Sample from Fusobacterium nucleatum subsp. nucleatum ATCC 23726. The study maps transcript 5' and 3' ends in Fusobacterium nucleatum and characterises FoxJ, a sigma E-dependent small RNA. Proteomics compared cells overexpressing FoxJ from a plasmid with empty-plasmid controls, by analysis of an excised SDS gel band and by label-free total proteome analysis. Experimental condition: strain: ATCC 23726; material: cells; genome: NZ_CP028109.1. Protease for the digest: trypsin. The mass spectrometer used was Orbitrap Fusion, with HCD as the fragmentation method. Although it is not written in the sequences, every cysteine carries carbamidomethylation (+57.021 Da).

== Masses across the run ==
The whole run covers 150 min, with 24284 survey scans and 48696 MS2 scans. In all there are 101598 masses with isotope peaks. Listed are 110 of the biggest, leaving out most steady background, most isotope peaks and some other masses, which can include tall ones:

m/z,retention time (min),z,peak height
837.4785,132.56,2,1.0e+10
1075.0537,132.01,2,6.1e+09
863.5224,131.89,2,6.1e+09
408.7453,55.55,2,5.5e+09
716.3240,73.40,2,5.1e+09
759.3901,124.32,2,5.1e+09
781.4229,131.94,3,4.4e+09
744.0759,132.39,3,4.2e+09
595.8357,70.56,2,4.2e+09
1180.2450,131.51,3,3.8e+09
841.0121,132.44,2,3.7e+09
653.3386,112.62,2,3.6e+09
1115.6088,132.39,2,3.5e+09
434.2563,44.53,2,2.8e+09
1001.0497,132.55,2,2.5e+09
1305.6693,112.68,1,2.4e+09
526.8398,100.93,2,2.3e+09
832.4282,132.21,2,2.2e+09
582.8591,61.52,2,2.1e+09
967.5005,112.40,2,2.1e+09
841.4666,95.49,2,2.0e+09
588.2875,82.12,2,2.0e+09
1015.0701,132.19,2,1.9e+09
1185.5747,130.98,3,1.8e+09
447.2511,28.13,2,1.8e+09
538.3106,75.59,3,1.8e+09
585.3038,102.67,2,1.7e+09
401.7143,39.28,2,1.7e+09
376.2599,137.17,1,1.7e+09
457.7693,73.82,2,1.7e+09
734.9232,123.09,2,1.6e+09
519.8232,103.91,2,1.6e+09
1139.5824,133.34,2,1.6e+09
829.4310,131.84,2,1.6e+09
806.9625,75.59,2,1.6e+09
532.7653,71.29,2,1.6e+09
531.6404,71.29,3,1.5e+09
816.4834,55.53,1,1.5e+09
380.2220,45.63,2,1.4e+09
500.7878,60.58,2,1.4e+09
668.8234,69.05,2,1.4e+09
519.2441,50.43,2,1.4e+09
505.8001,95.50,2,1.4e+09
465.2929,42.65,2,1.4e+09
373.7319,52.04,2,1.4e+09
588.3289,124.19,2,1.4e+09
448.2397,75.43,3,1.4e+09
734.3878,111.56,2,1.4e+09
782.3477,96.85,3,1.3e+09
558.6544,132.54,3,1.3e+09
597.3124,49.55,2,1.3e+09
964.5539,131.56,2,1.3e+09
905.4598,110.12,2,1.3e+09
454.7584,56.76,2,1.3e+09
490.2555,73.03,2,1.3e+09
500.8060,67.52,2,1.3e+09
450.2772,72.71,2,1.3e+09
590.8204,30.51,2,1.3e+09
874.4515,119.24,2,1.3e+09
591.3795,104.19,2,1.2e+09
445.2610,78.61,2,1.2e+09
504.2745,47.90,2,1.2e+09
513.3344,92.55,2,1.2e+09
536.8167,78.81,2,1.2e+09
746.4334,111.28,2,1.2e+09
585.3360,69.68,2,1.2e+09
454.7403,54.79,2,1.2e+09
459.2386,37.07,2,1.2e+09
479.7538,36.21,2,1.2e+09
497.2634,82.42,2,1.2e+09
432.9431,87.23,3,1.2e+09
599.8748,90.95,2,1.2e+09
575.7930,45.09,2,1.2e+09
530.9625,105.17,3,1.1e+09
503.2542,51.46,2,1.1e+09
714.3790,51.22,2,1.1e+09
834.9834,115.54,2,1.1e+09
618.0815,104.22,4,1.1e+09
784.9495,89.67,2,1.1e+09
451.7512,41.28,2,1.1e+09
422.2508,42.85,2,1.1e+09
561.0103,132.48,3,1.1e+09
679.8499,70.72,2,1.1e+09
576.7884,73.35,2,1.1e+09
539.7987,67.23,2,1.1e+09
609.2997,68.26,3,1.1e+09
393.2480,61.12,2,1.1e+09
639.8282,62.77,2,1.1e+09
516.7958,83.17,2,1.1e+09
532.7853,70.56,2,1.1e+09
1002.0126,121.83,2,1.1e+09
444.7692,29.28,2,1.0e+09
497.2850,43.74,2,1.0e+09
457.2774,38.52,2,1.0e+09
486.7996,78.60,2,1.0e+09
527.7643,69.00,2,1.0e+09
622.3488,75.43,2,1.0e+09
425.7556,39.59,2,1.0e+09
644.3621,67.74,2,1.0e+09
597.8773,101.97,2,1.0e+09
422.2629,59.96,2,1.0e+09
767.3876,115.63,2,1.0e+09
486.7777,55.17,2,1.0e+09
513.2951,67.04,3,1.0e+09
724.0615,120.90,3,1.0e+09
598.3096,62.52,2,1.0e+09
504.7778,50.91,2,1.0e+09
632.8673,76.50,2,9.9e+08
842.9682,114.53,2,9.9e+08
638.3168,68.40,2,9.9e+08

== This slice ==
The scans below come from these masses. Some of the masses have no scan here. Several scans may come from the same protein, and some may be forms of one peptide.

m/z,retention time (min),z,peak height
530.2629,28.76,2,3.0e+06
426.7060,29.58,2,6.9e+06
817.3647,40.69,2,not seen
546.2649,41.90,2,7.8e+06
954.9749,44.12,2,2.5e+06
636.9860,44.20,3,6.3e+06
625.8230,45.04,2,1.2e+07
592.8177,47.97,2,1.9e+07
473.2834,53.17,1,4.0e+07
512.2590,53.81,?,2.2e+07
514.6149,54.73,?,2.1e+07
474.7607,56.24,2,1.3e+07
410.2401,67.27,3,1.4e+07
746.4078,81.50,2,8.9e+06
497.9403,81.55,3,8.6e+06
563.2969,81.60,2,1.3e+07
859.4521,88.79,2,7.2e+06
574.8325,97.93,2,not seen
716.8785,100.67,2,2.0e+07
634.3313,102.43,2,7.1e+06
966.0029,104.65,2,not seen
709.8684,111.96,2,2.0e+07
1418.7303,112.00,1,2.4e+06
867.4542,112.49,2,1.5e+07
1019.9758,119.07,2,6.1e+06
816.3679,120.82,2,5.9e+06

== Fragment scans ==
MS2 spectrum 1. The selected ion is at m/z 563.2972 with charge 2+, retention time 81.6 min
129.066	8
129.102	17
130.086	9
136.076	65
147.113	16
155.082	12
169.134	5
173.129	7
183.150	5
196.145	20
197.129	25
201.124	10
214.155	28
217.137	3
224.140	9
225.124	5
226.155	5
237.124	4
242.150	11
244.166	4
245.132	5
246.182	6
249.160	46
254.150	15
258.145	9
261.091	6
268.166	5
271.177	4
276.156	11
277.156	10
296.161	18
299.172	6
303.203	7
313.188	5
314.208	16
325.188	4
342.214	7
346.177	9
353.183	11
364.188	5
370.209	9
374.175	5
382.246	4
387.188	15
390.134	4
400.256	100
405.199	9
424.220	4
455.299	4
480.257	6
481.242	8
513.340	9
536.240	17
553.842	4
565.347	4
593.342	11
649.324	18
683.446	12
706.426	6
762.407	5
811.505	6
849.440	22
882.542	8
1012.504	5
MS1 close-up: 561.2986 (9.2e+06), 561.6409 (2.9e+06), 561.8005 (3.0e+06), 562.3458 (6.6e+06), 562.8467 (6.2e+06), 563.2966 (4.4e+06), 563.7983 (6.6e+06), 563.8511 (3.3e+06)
Ions assigned: 136.076 -> imm(Y); 249.160 -> a2; 849.440 -> y7; 649.324 -> y5; 129.102 -> y1-18; 536.240 -> y4; 314.208 -> internal SIL; 147.113 -> y1; 387.188 -> y3-18; 276.156 -> y2; 277.156 -> b2; 130.086 -> y1-17; 346.177 -> b3-18; 258.145 -> y2-18; 405.199 -> y3; 364.188 -> b3; 374.175 -> internal LME; 1012.504 -> y8; 762.407 -> y6; 390.134 -> internal MEE
Peptide candidates:
* LYSILMEEK [99%]
Likely interfering peptide: QLAGAGLIPGVK [z=2] - 242.150 -> b2; 246.182 -> y2; 303.203 -> y3; 313.188 -> b3; 370.209 -> b4; 400.256 -> y4; 513.340 -> y5; 683.446 -> y7; 811.505 -> y9; 882.542 -> y10

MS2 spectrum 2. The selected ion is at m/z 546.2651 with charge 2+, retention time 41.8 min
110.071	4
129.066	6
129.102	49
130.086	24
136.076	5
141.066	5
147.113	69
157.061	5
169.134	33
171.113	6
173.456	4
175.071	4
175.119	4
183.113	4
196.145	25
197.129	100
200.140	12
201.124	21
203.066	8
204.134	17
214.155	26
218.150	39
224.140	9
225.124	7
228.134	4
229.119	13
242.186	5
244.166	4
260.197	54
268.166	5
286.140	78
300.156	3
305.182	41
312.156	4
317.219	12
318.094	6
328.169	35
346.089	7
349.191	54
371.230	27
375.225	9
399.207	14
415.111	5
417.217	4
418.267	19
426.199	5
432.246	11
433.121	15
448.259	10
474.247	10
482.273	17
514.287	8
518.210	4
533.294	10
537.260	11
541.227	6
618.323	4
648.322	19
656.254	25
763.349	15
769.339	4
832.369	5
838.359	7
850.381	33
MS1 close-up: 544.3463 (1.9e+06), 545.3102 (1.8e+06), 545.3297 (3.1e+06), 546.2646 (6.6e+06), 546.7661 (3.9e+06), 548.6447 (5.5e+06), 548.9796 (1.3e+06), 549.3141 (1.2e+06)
Ions assigned: 147.113 -> y1; 129.102 -> y1-18; 305.182 -> y3; 218.150 -> y2; 850.381 -> y8; 214.155 -> a2; 656.254 -> b6-18; 130.086 -> y1-17; 201.124 -> y2-17; 648.322 -> y6; 418.267 -> y4; 433.121 -> internal SDDD; 763.349 -> y7; 200.140 -> y2-18; 537.260 -> prec-18(2+); 533.294 -> y5; 224.140 -> b2-18; 225.124 -> b2-17; 346.089 -> internal DDD; 541.227 -> b5-18; 318.094 -> internal SDD; 426.199 -> b4-18; 832.369 -> y8-18; 312.156 -> b3-17; 769.339 -> b7-18
Peptide candidates:
* QLSDDDISAK [99%]

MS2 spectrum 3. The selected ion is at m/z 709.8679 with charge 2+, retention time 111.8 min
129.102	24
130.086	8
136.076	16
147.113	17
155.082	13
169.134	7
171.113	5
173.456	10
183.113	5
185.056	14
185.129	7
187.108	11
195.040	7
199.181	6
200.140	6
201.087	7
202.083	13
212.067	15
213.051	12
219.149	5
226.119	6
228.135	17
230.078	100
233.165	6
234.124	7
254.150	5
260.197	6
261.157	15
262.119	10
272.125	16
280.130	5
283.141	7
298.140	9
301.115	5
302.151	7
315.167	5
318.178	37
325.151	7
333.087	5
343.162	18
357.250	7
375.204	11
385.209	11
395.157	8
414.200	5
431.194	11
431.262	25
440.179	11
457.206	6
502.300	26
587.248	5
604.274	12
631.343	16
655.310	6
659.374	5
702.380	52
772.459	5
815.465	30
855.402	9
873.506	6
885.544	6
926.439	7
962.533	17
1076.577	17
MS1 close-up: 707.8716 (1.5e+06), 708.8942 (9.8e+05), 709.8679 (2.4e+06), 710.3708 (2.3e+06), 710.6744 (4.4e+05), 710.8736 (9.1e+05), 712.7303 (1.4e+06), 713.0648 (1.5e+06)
Ions assigned: 230.078 -> b2; 702.380 -> y7; 318.178 -> y3; 815.465 -> y8; 502.300 -> y5; 431.262 -> y4; 129.102 -> y1-18; 343.162 -> b3; 228.135 -> internal NL; 1076.577 -> y10; 962.533 -> y9; 147.113 -> y1; 631.343 -> y6; 272.125 -> internal AEA; 261.157 -> y2; 212.067 -> b2-18; 202.083 -> a2; 604.274 -> b5; 213.051 -> b2-17; 375.204 -> internal LNF; 440.179 -> b4-17; 385.209 -> internal IAEA; 262.119 -> internal NF; 130.086 -> y1-17; 201.087 -> internal AE; 325.151 -> b3-18; 234.124 -> internal NF-28; 185.129 -> internal IA; 200.140 -> internal NL-28; 457.206 -> b4; 587.248 -> b5-17; 171.113 -> internal LG; 315.167 -> a3
Peptide candidates:
* DNLNFIAEALGNK [99%]

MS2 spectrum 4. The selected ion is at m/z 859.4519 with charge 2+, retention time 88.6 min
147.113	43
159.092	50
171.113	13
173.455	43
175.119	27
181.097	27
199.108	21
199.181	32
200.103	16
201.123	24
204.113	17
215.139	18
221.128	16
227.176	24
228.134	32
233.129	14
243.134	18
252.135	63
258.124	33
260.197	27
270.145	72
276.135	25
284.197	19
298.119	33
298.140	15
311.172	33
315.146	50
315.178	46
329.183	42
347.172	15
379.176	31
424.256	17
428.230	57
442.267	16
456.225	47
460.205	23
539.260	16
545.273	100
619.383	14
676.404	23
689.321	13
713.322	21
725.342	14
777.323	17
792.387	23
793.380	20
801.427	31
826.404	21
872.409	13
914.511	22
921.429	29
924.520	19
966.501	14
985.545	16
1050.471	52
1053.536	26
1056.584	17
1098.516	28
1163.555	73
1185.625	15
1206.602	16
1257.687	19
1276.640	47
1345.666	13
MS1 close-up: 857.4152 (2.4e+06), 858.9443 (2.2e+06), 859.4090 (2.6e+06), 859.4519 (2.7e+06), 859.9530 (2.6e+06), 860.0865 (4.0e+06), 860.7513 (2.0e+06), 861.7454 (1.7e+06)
Ions assigned: 1163.555 -> y10; 1050.471 -> y9; 1276.640 -> y11; 329.183 -> b3; 311.172 -> b3-18; 228.134 -> b2; 921.429 -> y8; 175.119 -> y1; 792.387 -> y7; 424.256 -> b4-18; 442.267 -> b4
Peptide candidates:
* LNTLILEESNSLSER [50%]
* LNTLIIEESNSLSER [50%]
These differ only by I and L, which have the same mass.

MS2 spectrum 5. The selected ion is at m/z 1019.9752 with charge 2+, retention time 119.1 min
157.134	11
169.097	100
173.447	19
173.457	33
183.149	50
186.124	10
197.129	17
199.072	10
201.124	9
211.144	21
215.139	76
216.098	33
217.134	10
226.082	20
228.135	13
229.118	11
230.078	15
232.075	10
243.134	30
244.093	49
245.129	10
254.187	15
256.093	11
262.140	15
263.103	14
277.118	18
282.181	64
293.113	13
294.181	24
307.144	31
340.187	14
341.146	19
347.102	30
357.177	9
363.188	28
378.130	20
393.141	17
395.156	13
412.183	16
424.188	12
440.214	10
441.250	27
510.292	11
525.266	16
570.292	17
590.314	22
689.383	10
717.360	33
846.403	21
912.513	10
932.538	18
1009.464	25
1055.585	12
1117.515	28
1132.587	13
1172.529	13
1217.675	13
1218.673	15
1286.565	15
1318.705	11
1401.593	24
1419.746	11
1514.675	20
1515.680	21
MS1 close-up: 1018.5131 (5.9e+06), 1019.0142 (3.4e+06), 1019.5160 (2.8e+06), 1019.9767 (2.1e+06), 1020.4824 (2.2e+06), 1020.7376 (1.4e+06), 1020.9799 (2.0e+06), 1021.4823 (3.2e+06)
Ions assigned: 282.181 -> internal PAI; 244.093 -> b2; 216.098 -> a2; 717.360 -> y5; 441.250 -> y3; 1009.464 -> y7; 294.181 -> y2; 1401.593 -> y10; 846.403 -> y6; 1515.680 -> y11+i; 1514.675 -> y11; 226.082 -> b2-18; 341.146 -> b3; 393.141 -> internal DNY; 570.292 -> y4; 412.183 -> b4; 525.266 -> b5; 1286.565 -> y9; 395.156 -> b4-17; 1172.529 -> y8; 424.188 -> internal FEF; 510.292 -> internal PAIID
Peptide candidates:
* NEPAIIDNYYEFEFFK [99%]

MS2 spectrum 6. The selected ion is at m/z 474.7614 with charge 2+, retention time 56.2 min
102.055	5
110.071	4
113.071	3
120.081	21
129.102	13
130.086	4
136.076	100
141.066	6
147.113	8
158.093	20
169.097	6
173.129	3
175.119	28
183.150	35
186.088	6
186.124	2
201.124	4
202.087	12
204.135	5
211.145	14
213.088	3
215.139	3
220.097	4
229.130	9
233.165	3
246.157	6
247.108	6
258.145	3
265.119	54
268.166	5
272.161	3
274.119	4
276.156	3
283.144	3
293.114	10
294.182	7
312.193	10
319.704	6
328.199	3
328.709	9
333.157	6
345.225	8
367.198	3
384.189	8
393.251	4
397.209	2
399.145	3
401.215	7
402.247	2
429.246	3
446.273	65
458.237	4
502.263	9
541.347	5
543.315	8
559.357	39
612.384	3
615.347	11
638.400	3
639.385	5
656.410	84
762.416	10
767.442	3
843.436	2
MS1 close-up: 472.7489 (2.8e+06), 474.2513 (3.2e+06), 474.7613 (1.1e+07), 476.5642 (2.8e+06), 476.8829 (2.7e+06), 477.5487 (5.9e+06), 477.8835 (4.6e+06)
Ions assigned: 136.076 -> imm(Y); 656.410 -> y6; 446.273 -> y4; 265.119 -> a2; 559.357 -> y5; 183.150 -> internal PL-28; 175.119 -> y1; 158.093 -> y1-17; 211.145 -> internal PL; 312.193 -> internal PLT; 293.114 -> b2; 328.709 -> y6(2+); 229.130 -> y2-17; 345.225 -> y3; 294.182 -> internal PLT-18; 246.157 -> y2; 319.704 -> y6-18(2+); 541.347 -> y5-18; 639.385 -> y6-17; 102.055 -> imm(E); 201.124 -> internal TV; 272.161 -> internal TVA; 767.442 -> y7-18; 638.400 -> y6-18; 173.129 -> internal TV-28; 215.139 -> internal LT; 429.246 -> y4-17; 328.199 -> y3-17
Peptide candidates:
* YEPLTVAR [99%]

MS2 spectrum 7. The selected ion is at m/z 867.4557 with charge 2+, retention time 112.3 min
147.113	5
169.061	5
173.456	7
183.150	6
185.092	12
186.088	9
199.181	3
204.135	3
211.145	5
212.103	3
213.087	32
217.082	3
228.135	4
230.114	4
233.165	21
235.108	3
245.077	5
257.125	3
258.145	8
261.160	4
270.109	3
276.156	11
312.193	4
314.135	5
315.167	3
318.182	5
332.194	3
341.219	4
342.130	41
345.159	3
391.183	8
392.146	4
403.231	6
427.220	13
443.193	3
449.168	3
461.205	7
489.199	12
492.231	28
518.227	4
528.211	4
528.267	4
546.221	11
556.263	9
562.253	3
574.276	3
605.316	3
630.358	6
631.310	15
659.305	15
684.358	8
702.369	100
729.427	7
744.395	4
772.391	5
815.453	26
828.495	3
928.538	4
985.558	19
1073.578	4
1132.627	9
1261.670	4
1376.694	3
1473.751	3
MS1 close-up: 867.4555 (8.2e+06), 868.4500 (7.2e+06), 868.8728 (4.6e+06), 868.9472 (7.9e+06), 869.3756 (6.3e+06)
Ions assigned: 702.369 -> y6; 342.130 -> internal PDE; 213.087 -> internal PD; 492.231 -> y4; 815.453 -> y7; 233.165 -> a2; 985.558 -> y9; 659.305 -> internal PDEFGI; 427.220 -> internal PITD; 489.199 -> internal PDEF; 185.092 -> internal PD-28; 546.221 -> internal PDEFG; 276.156 -> y2; 1132.627 -> y10; 556.263 -> internal PITDE; 258.145 -> y2-18; 391.183 -> y3; 684.358 -> y6-18; 183.150 -> internal LP-28; 211.145 -> internal LP; 147.113 -> y1; 318.182 -> internal FGI; 245.077 -> internal DE; 312.193 -> internal PIT; 261.160 -> b2; 1261.670 -> y11; 392.146 -> internal DEF; 928.538 -> y8; 449.168 -> internal DEFG; 1473.751 -> y13; 1376.694 -> y12; 605.316 -> y5; 217.082 -> internal TD
Peptide candidates:
* FLPDEFGIIPITDEK [99%]

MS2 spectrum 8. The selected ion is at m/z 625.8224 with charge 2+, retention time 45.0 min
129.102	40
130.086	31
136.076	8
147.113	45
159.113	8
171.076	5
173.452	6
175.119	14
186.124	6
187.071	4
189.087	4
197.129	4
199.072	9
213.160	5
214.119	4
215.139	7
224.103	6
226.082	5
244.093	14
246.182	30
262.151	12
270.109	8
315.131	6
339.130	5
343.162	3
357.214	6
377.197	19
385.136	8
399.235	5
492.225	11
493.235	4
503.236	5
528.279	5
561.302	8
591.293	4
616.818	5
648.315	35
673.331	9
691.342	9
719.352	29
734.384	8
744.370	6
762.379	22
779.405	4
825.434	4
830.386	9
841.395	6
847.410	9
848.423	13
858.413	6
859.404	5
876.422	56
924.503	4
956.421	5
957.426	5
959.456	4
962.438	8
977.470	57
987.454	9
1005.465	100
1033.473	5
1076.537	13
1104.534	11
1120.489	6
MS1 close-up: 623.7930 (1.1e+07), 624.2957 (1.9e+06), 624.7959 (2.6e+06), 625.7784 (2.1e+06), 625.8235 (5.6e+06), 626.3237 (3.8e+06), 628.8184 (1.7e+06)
Ions assigned: 1005.465 -> b8; 977.470 -> a8; 876.422 -> b7; 147.113 -> y1; 129.102 -> y1-18; 130.086 -> y1-17; 246.182 -> y2; 762.379 -> b6; 244.093 -> internal NE; 1076.537 -> a9; 848.423 -> a7; 1104.534 -> b9; 673.331 -> b5-18; 987.454 -> b8-18; 691.342 -> b5; 561.302 -> y9(2+); 136.076 -> imm(Y); 734.384 -> a6; 215.139 -> a2; 744.370 -> b6-18; 858.413 -> b7-18; 315.131 -> internal ANE; 357.214 -> y3-18; 503.236 -> b8(2+); 226.082 -> internal NE-18; 616.818 -> prec-18(2+); 399.235 -> b3; 859.404 -> b7-17; 528.279 -> b4; 343.162 -> internal NEV
Peptide candidates:
* ELREYANEVK [99%]
Likely interfering peptide: ESADQAGVDAMR [z=2] - 175.119 -> y1; 377.197 -> y3; 492.225 -> y4; 591.293 -> y5; 648.315 -> y6; 719.352 -> y7; 847.410 -> y8; 962.438 -> y9; 1033.473 -> y10

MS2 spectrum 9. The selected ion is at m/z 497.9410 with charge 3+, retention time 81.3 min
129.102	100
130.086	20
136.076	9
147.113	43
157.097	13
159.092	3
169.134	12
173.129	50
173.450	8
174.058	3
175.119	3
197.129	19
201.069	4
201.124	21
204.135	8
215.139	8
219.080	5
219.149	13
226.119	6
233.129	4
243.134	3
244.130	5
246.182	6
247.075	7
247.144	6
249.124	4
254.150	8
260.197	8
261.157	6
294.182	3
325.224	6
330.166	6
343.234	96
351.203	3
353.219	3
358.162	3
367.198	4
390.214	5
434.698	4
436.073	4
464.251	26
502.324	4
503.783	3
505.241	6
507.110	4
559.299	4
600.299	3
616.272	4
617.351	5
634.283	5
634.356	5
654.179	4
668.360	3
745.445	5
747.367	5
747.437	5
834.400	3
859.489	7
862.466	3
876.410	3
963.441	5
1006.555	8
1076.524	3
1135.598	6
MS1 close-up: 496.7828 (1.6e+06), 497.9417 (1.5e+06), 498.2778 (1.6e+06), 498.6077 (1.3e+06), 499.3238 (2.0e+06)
Ions assigned: 129.102 -> a2; 147.113 -> y1; 130.086 -> y1-17; 157.097 -> b2; 1006.555 -> y8; 260.197 -> y2; 859.489 -> y7; 1135.598 -> y9; 330.166 -> internal SLE; 226.119 -> b3-18; 505.241 -> internal FNKD; 617.351 -> y5; 747.367 -> b7; 390.214 -> internal FNK; 244.130 -> b3; 745.445 -> y6; 502.324 -> y4; 559.299 -> y9-18(2+); 503.783 -> y8(2+); 358.162 -> internal DEL; 668.360 -> y11(2+)
Peptide candidates:
* GVSLEFNKDELIK [99%]

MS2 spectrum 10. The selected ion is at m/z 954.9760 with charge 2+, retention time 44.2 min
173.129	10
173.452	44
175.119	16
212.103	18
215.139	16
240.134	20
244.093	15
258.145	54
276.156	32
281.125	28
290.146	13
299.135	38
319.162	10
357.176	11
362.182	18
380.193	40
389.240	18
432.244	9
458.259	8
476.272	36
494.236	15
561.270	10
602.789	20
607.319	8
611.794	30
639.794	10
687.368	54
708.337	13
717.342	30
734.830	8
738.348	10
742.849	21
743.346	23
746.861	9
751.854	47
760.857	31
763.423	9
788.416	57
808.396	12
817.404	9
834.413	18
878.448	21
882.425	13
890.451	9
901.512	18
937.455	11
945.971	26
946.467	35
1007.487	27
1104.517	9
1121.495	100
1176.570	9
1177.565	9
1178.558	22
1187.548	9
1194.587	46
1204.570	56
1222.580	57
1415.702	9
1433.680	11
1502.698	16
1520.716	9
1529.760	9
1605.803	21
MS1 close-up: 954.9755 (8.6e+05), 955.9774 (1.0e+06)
Ions assigned: 1222.580 -> b10; 788.416 -> y7; 1204.570 -> b10-18; 258.145 -> y2-18; 687.368 -> y6; 751.854 -> b13-18(2+); 1194.587 -> a10; 380.193 -> b3; 299.135 -> internal PNS; 476.272 -> y4; 946.467 -> prec-17(2+); 276.156 -> y2; 760.857 -> b13(2+); 717.342 -> b12(2+); 611.794 -> b10(2+); 281.125 -> internal PNS-18; 1007.487 -> b8; 945.971 -> prec-18(2+); 878.448 -> b7; 602.789 -> b10-18(2+); 389.240 -> y3; 212.103 -> internal PN; 362.182 -> b3-18; 215.139 -> a2; 1502.698 -> b13-18; 244.093 -> internal EN; 494.236 -> b4; 708.337 -> b12-18(2+); 808.396 -> b14-18(2+); 1433.680 -> b12; 561.270 -> b9(2+); 763.423 -> b6; 890.451 -> y15(2+); 817.404 -> b14(2+); 1520.716 -> b13; 1104.517 -> b9-17; 1415.702 -> y12; 1529.760 -> y13; 458.259 -> y4-18; 607.319 -> b5
Peptide candidates:
* ELHNLRDENTPNSIEK [99%]

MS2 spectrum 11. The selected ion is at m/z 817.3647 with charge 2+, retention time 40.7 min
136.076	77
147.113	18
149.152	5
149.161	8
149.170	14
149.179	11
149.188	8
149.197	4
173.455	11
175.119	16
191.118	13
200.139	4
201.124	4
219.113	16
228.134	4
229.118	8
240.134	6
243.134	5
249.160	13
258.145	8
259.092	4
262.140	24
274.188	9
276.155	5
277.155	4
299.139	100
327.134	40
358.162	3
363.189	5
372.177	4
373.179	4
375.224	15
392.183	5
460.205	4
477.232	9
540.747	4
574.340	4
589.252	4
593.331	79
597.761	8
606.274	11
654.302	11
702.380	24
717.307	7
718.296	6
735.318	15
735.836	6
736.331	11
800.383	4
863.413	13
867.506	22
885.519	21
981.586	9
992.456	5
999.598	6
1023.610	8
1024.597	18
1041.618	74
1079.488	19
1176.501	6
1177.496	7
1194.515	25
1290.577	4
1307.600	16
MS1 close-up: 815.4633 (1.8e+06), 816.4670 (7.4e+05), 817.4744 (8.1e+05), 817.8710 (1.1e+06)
Ions assigned: 299.139 -> a2; 136.076 -> imm(Y); 327.134 -> b2; 1194.515 -> y10; 1079.488 -> y9; 147.113 -> y1; 1307.600 -> y11; 735.318 -> y6; 249.160 -> internal YI-28; 863.413 -> y7; 606.274 -> y5; 736.331 -> y12(2+)+i; 654.302 -> y11(2+); 477.232 -> y4; 258.145 -> y2-18; 229.118 -> internal ID; 597.761 -> y10(2+); 1177.496 -> y10-17; 717.307 -> y6-18; 1176.501 -> y10-18; 735.836 -> y12(2+); 718.296 -> y6-17; 276.155 -> y2; 392.183 -> internal YID; 992.456 -> y8; 363.189 -> y3; 201.124 -> internal ID-28; 277.155 -> internal YI; 259.092 -> internal EE; 1290.577 -> y11-17; 589.252 -> y5-17; 460.205 -> y4-17
Peptide candidates:
* YYIDSEKEENSEK [99%]

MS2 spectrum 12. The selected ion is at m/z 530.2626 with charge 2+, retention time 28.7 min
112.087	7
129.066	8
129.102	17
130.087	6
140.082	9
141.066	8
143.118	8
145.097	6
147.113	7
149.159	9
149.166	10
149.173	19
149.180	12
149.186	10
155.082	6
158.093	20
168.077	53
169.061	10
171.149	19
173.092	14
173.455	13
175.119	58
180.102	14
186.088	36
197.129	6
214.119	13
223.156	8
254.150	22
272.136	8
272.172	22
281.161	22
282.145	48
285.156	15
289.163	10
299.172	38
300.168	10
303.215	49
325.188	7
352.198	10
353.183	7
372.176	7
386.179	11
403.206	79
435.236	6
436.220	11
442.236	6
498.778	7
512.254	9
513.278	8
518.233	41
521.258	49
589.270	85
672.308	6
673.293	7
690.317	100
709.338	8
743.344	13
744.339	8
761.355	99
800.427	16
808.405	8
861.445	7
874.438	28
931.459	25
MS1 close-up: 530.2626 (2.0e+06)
Ions assigned: 690.317 -> y6; 761.355 -> y7; 589.270 -> y5; 403.206 -> y3; 175.119 -> y1; 168.077 -> b2-18; 521.258 -> prec-18(2+); 282.145 -> b3-17; 518.233 -> y4; 299.172 -> b3; 186.088 -> b2; 874.438 -> y8; 931.459 -> y9; 281.161 -> b3-18; 158.093 -> a2; 173.092 -> internal AT; 743.344 -> y7-18; 386.179 -> y3-17; 169.061 -> b2-17; 289.163 -> y2; 352.198 -> b4-18; 272.136 -> y2-17; 353.183 -> b4-17; 112.087 -> imm(R-17); 372.176 -> y7-18(2+); 673.293 -> y6-17; 145.097 -> internal AT-28; 155.082 -> internal AT-18; 672.308 -> y6-18
Peptide candidates:
* QGLATADNNR [99%]

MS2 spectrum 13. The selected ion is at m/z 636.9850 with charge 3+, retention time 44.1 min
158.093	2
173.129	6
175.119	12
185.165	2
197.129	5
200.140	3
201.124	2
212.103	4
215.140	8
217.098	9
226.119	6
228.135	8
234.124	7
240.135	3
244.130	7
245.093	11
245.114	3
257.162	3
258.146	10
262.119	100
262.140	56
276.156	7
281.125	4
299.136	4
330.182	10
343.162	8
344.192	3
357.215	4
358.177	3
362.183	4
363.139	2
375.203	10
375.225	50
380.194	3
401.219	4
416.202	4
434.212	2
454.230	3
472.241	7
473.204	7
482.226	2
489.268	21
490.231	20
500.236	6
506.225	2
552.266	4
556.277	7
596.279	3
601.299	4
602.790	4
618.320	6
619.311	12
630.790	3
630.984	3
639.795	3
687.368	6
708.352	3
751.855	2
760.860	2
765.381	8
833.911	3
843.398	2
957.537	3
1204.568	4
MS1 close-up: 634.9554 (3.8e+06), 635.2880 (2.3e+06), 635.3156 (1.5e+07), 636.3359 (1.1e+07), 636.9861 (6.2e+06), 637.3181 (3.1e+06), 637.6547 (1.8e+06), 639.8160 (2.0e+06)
Same neutral mass as scan 10, at another charge and at about the same time. Shared peaks include scan 10's b3, b13(2+), y2 and y6.
Ions assigned: 258.146 -> y2-18; 215.140 -> a2; 765.381 -> y13(2+); 276.156 -> y2; 556.277 -> y14(3+); 687.368 -> y6; 552.266 -> b9-18(2+); 362.183 -> b3-18; 1204.568 -> b10-18; 602.790 -> b10-18(2+); 380.194 -> b3; 344.192 -> y6(2+); 833.911 -> y14(2+); 630.984 -> prec-18(3+); 760.860 -> b13(2+); 751.855 -> b13-18(2+)
Peptide candidates:
* ELHNLRDENTPNSIEK [90%]

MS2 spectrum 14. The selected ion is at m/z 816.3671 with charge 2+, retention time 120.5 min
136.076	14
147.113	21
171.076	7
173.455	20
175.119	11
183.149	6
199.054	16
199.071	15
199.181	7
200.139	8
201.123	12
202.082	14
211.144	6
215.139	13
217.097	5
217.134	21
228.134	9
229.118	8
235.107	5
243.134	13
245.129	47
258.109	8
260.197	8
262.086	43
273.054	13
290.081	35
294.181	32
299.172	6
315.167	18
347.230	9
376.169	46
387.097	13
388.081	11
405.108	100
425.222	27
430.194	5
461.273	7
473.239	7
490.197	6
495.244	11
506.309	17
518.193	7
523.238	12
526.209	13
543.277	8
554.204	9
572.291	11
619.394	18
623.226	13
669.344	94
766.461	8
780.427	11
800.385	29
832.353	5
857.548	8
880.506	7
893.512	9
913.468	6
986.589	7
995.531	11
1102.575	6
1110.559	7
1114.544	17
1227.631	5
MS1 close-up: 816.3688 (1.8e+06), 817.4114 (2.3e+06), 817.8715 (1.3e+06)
Ions assigned: 405.108 -> b3; 669.344 -> y5; 245.129 -> internal PF; 376.169 -> internal MPF; 262.086 -> a2; 290.081 -> b2; 294.181 -> y2; 800.385 -> y6; 425.222 -> y3; 217.134 -> internal PF-28; 147.113 -> y1; 315.167 -> internal LSN; 1114.544 -> y9; 202.082 -> internal SN; 387.097 -> b3-18; 523.238 -> internal PFMF; 201.123 -> internal LS; 572.291 -> y4; 228.134 -> internal NI; 200.139 -> internal NI-28; 229.118 -> internal DL; 518.193 -> b4; 913.468 -> y7; 490.197 -> a4; 430.194 -> internal DLSN; 832.353 -> b7; 1227.631 -> y10
Peptide candidates:
* CEDLSNIMPFMFK [99%]

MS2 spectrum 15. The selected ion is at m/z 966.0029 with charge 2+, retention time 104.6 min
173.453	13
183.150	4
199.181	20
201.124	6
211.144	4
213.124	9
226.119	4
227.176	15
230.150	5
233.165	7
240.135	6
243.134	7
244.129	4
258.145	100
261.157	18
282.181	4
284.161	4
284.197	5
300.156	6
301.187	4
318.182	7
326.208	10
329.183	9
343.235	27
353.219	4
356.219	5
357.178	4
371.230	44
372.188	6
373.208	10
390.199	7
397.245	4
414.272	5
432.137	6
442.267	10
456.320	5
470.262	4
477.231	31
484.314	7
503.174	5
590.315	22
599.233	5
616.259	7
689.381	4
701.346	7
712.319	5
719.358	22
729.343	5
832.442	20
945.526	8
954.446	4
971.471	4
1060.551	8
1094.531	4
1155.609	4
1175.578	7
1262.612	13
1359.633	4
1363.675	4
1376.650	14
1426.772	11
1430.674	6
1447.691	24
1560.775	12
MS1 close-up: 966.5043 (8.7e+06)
Ions assigned: 258.145 -> b3; 371.230 -> b4; 477.231 -> y4; 343.235 -> a4; 1447.691 -> y13; 590.315 -> y5; 719.358 -> y6; 199.181 -> internal LI-28; 832.442 -> y7; 261.157 -> y2; 227.176 -> internal LI; 1376.650 -> y12; 1262.612 -> y11; 1560.775 -> y14; 945.526 -> y8; 1060.551 -> y9; 484.314 -> b5; 243.134 -> internal LE; 701.346 -> y6-18; 390.199 -> y3; 1175.578 -> y10; 372.188 -> y3-18; 432.137 -> internal NSDD; 240.135 -> b3-18; 201.124 -> internal LS; 1430.674 -> y13-17; 356.219 -> internal ILE; 284.197 -> internal GLI; 456.320 -> a5; 230.150 -> a3; 244.129 -> y2-17; 353.219 -> b4-18; 1359.633 -> y12-17
Peptide candidates:
* SGLIIANSDDILELSENK [99%]

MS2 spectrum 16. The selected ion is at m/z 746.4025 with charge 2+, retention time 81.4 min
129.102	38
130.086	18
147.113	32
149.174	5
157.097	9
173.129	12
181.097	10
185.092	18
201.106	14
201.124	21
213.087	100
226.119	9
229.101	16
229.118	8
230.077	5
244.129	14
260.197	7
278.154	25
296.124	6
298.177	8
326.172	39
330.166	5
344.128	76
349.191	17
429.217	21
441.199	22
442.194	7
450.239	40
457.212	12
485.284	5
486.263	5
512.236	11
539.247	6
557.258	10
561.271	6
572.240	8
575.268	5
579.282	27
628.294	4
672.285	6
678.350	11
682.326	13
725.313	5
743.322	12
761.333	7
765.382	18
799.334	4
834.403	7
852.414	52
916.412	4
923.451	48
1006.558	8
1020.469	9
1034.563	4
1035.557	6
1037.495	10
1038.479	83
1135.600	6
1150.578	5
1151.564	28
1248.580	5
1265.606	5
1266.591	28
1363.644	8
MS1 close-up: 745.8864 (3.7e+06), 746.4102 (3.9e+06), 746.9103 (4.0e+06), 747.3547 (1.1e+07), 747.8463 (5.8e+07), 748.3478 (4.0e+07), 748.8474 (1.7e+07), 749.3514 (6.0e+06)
The same neutral mass as scan 9, in a different charge state and at about the same time. Recurring here: that scan's b2, b3, y1, y2, y8 and y9.
Ions assigned: 129.102 -> a2; 147.113 -> y1; 130.086 -> y1-17; 244.129 -> b3; 157.097 -> b2; 226.119 -> b3-18; 1006.558 -> y8; 260.197 -> y2; 1135.600 -> y9
Peptide candidates:
* GVSLEFNKDELIK [90%]

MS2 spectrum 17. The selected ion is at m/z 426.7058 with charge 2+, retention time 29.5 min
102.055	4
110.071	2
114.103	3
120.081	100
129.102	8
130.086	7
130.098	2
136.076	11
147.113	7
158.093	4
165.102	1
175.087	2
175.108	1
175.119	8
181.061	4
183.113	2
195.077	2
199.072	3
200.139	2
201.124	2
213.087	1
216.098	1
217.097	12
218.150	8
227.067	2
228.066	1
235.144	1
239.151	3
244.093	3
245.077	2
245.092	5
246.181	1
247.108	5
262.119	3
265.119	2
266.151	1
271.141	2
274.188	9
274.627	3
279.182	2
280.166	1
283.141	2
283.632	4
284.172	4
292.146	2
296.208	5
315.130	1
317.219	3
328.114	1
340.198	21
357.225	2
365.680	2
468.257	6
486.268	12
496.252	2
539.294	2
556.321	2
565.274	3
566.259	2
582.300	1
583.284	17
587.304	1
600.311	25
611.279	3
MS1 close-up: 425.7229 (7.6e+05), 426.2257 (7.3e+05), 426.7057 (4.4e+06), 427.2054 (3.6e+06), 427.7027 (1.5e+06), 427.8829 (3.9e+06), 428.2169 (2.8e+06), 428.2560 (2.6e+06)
Ions assigned: -
Peptide candidates: unknown

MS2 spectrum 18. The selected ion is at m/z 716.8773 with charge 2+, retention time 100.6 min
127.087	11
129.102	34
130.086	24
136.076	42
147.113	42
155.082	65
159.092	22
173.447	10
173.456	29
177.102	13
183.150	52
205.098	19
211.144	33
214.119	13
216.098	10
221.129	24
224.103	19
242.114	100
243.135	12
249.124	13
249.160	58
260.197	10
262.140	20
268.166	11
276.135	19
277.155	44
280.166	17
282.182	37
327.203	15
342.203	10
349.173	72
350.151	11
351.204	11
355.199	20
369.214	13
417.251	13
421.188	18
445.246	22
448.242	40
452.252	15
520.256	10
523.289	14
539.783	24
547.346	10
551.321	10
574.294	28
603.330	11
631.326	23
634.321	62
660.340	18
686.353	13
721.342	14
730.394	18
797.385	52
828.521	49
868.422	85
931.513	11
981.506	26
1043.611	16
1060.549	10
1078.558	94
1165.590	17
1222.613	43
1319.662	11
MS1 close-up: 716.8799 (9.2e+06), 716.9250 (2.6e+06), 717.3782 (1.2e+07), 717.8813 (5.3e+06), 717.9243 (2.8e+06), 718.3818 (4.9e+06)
Ions assigned: 242.114 -> internal PGS; 1078.558 -> y9; 868.422 -> y7; 349.173 -> y3; 155.082 -> internal PG; 634.321 -> y5; 183.150 -> a2; 797.385 -> y6; 1222.613 -> y11; 147.113 -> y1; 136.076 -> imm(Y); 448.242 -> y4; 282.182 -> internal PIA; 129.102 -> y1-18; 211.144 -> b2; 574.294 -> y10-18(2+); 981.506 -> y8; 539.783 -> y9(2+); 130.086 -> y1-17; 631.326 -> internal PIAYW; 445.246 -> internal PIAY; 159.092 -> imm(W); 262.140 -> y2; 355.199 -> b4; 224.103 -> internal PGS-18; 660.340 -> y12(2+); 421.188 -> internal AYW; 730.394 -> internal PIAYWV; 1165.590 -> y10; 327.203 -> a4; 452.252 -> b5; 523.289 -> internal PGSPIA; 369.214 -> internal SPIA; 268.166 -> b3; 127.087 -> internal PG-28; 350.151 -> internal YW; 1319.662 -> y12; 1060.549 -> y9-18; 520.256 -> internal AYWV
Peptide candidates:
* IPGSPIAYWVSDK [99%]

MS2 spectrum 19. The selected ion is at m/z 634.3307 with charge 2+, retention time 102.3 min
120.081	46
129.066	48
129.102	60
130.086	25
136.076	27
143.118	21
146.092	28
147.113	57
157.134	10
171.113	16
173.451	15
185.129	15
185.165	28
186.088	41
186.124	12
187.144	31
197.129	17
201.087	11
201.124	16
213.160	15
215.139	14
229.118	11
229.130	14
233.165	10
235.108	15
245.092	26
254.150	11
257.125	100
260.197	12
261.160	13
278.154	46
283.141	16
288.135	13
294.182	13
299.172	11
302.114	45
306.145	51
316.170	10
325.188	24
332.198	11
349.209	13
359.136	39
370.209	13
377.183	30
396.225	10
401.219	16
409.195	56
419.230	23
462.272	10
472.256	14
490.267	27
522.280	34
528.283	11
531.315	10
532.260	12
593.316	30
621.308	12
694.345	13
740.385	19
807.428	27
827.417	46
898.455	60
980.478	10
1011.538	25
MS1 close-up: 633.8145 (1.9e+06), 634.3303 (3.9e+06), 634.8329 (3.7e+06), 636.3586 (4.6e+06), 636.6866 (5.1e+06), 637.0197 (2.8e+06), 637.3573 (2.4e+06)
Ions assigned: 257.125 -> b3; 129.102 -> y1-18; 898.455 -> y8; 147.113 -> y1; 409.195 -> y3; 306.145 -> internal ASF; 129.066 -> b2; 120.081 -> imm(F); 278.154 -> y2; 827.417 -> y7; 186.088 -> internal GQ; 522.280 -> y4; 377.183 -> internal ASFA; 593.316 -> y5; 130.086 -> y1-17; 1011.538 -> y9; 419.230 -> internal LASF; 740.385 -> y6; 185.129 -> internal LA; 235.108 -> internal SF; 229.130 -> a3; 288.135 -> internal ASF-18; 370.209 -> b4; 332.198 -> internal FAL; 528.283 -> b6; 299.172 -> internal GQL; 316.170 -> internal ALM; 157.134 -> internal LA-28
Peptide candidates:
* AGQLASFALMMK [99%]

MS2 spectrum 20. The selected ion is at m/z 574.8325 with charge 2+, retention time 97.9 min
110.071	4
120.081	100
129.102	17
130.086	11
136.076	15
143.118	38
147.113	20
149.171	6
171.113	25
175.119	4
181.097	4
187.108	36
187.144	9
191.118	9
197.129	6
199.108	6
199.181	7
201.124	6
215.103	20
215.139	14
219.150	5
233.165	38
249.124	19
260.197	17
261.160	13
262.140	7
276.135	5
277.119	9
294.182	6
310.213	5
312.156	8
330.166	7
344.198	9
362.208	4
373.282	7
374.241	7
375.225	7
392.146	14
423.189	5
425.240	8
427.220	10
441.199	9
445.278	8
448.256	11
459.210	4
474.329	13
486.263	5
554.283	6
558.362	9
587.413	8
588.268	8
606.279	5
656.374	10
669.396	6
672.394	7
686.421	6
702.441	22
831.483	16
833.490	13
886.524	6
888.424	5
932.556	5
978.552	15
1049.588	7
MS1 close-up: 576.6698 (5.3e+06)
Ions assigned: 120.081 -> imm(F); 143.118 -> a2; 171.113 -> b2; 702.441 -> y6; 147.113 -> y1; 129.102 -> y1-18; 260.197 -> y2; 831.483 -> y7; 978.552 -> y8; 392.146 -> internal FED; 474.329 -> y4; 130.086 -> y1-17; 587.413 -> y5; 312.156 -> internal DIT-18; 330.166 -> internal DIT; 373.282 -> y3; 1049.588 -> y9; 459.210 -> internal EDIT
Peptide candidates:
* VAFEDITILK [99%]

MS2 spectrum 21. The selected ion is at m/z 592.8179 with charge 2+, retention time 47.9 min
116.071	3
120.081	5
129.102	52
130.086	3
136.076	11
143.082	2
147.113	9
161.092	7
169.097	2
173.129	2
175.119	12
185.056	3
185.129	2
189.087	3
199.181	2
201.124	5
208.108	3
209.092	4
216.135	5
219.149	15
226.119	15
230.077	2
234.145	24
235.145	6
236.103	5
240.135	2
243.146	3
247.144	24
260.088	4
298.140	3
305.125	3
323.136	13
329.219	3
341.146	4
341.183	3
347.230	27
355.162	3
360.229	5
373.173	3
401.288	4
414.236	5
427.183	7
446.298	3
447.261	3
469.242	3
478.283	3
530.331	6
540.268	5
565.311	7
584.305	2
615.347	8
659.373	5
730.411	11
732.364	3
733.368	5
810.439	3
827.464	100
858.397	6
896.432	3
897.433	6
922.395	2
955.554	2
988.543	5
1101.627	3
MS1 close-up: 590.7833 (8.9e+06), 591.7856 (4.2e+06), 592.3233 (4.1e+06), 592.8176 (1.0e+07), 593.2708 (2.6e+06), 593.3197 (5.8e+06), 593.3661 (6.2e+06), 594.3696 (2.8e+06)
Ions assigned: 827.464 -> y7; 175.119 -> y1; 730.411 -> y6; 427.183 -> internal PAEE; 897.433 -> b8; 530.331 -> y4; 414.236 -> y7(2+); 659.373 -> y5; 540.268 -> internal PAEEI; 341.146 -> b3-17; 401.288 -> y3; 810.439 -> y7-17; 478.283 -> y8(2+); 298.140 -> internal PAE; 230.077 -> b2; 955.554 -> y8; 584.305 -> prec-17(2+)
Peptide candidates:
* DNKPAEEIIR [99%]

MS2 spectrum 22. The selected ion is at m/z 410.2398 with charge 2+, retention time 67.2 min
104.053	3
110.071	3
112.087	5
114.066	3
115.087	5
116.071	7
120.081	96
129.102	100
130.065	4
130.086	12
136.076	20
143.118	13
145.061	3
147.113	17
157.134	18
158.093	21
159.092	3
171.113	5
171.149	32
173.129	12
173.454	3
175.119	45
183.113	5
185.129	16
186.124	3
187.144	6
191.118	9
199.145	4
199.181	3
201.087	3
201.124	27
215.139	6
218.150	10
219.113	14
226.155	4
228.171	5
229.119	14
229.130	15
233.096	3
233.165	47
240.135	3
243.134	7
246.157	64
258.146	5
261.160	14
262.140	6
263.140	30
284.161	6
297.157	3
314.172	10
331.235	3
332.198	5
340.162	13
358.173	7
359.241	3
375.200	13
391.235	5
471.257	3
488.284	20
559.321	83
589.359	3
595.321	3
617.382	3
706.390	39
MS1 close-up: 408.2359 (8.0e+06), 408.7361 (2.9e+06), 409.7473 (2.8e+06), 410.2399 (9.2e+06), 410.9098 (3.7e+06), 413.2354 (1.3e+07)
Ions assigned: 120.081 -> imm(F); 559.321 -> y5; 246.157 -> y2; 233.165 -> a2; 175.119 -> y1; 706.390 -> y6; 158.093 -> y1-17; 488.284 -> y4; 157.134 -> internal AI-28; 185.129 -> internal AI; 229.130 -> y2-17; 219.113 -> internal FA; 261.160 -> b2; 375.200 -> y3; 314.172 -> internal AIE; 191.118 -> internal FA-28; 358.173 -> y3-17; 243.134 -> internal IE; 215.139 -> internal IE-28; 112.087 -> imm(R-17); 332.198 -> b3; 471.257 -> y4-17; 201.087 -> internal EA
Peptide candidates:
* IFAIEAR [95%]

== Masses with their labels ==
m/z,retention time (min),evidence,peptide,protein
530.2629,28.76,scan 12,QGLATADNNR,site-specific DNA-methyltransferase (adenine-specific) (D5RDP6)
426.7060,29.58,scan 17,not assigned,-
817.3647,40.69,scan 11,YYIDSEKEENSEK,site-specific DNA-methyltransferase (adenine-specific) (D5RDP6)
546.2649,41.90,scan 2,QLSDDDISAK,site-specific DNA-methyltransferase (adenine-specific) (D5RDP6)
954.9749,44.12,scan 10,ELHNLRDENTPNSIEK,site-specific DNA-methyltransferase (adenine-specific) (D5RDP6)
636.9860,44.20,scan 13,ELHNLRDENTPNSIEK,site-specific DNA-methyltransferase (adenine-specific) (D5RDP6)
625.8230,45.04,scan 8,ELREYANEVK,site-specific DNA-methyltransferase (adenine-specific) (D5RDP6)
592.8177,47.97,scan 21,DNKPAEEIIR,site-specific DNA-methyltransferase (adenine-specific) (D5RDP6)
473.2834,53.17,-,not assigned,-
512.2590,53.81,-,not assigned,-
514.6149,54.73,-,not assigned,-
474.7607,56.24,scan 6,YEPLTVAR,site-specific DNA-methyltransferase (adenine-specific) (D5RDP6)
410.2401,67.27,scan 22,IFAIEAR,site-specific DNA-methyltransferase (adenine-specific) (D5RDP6)
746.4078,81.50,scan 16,GVSLEFNKDELIK,site-specific DNA-methyltransferase (adenine-specific) (D5RDP6)
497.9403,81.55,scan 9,GVSLEFNKDELIK,site-specific DNA-methyltransferase (adenine-specific) (D5RDP6)
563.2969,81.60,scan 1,LYSILMEEK,site-specific DNA-methyltransferase (adenine-specific) (D5RDP6)
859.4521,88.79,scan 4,LNTLILEESNSLSER (I or L uncertain),site-specific DNA-methyltransferase (adenine-specific) (D5RDP6)
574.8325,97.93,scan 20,VAFEDITILK,site-specific DNA-methyltransferase (adenine-specific) (D5RDP6)
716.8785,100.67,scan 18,IPGSPIAYWVSDK,site-specific DNA-methyltransferase (adenine-specific) (D5RDP6)
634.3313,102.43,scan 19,AGQLASFALMMK,site-specific DNA-methyltransferase (adenine-specific) (D5RDP6)
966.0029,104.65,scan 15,SGLIIANSDDILELSENK,site-specific DNA-methyltransferase (adenine-specific) (D5RDP6)
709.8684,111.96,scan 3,DNLNFIAEALGNK,site-specific DNA-methyltransferase (adenine-specific) (D5RDP6)
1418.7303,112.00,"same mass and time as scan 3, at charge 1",DNLNFIAEALGNK,site-specific DNA-methyltransferase (adenine-specific) (D5RDP6)
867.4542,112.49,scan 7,FLPDEFGIIPITDEK,site-specific DNA-methyltransferase (adenine-specific) (D5RDP6)
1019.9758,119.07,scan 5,NEPAIIDNYYEFEFFK,site-specific DNA-methyltransferase (adenine-specific) (D5RDP6)
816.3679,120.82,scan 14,CEDLSNIMPFMFK,site-specific DNA-methyltransferase (adenine-specific) (D5RDP6)

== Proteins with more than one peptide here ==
- Scans 1, 2, 3, 4, 5, 6, 7, 8, 9, 10, 11, 12, 13, 14, 15, 16, 18, 19, 20, 21 and 22: 19 peptides of site-specific DNA-methyltransferase (adenine-specific) (HMPREF0397_1331, D5RDP6). These scans cover residues 8-14, 108-123, 132-169, 277-289, 347-358, 378-392, 635-647, 666-675, 915-924, 952-964, 983-1000, 1018-1032, 1057-1079, 1120-1127, 1150-1159 and 1177-1186 of its 1215 residues.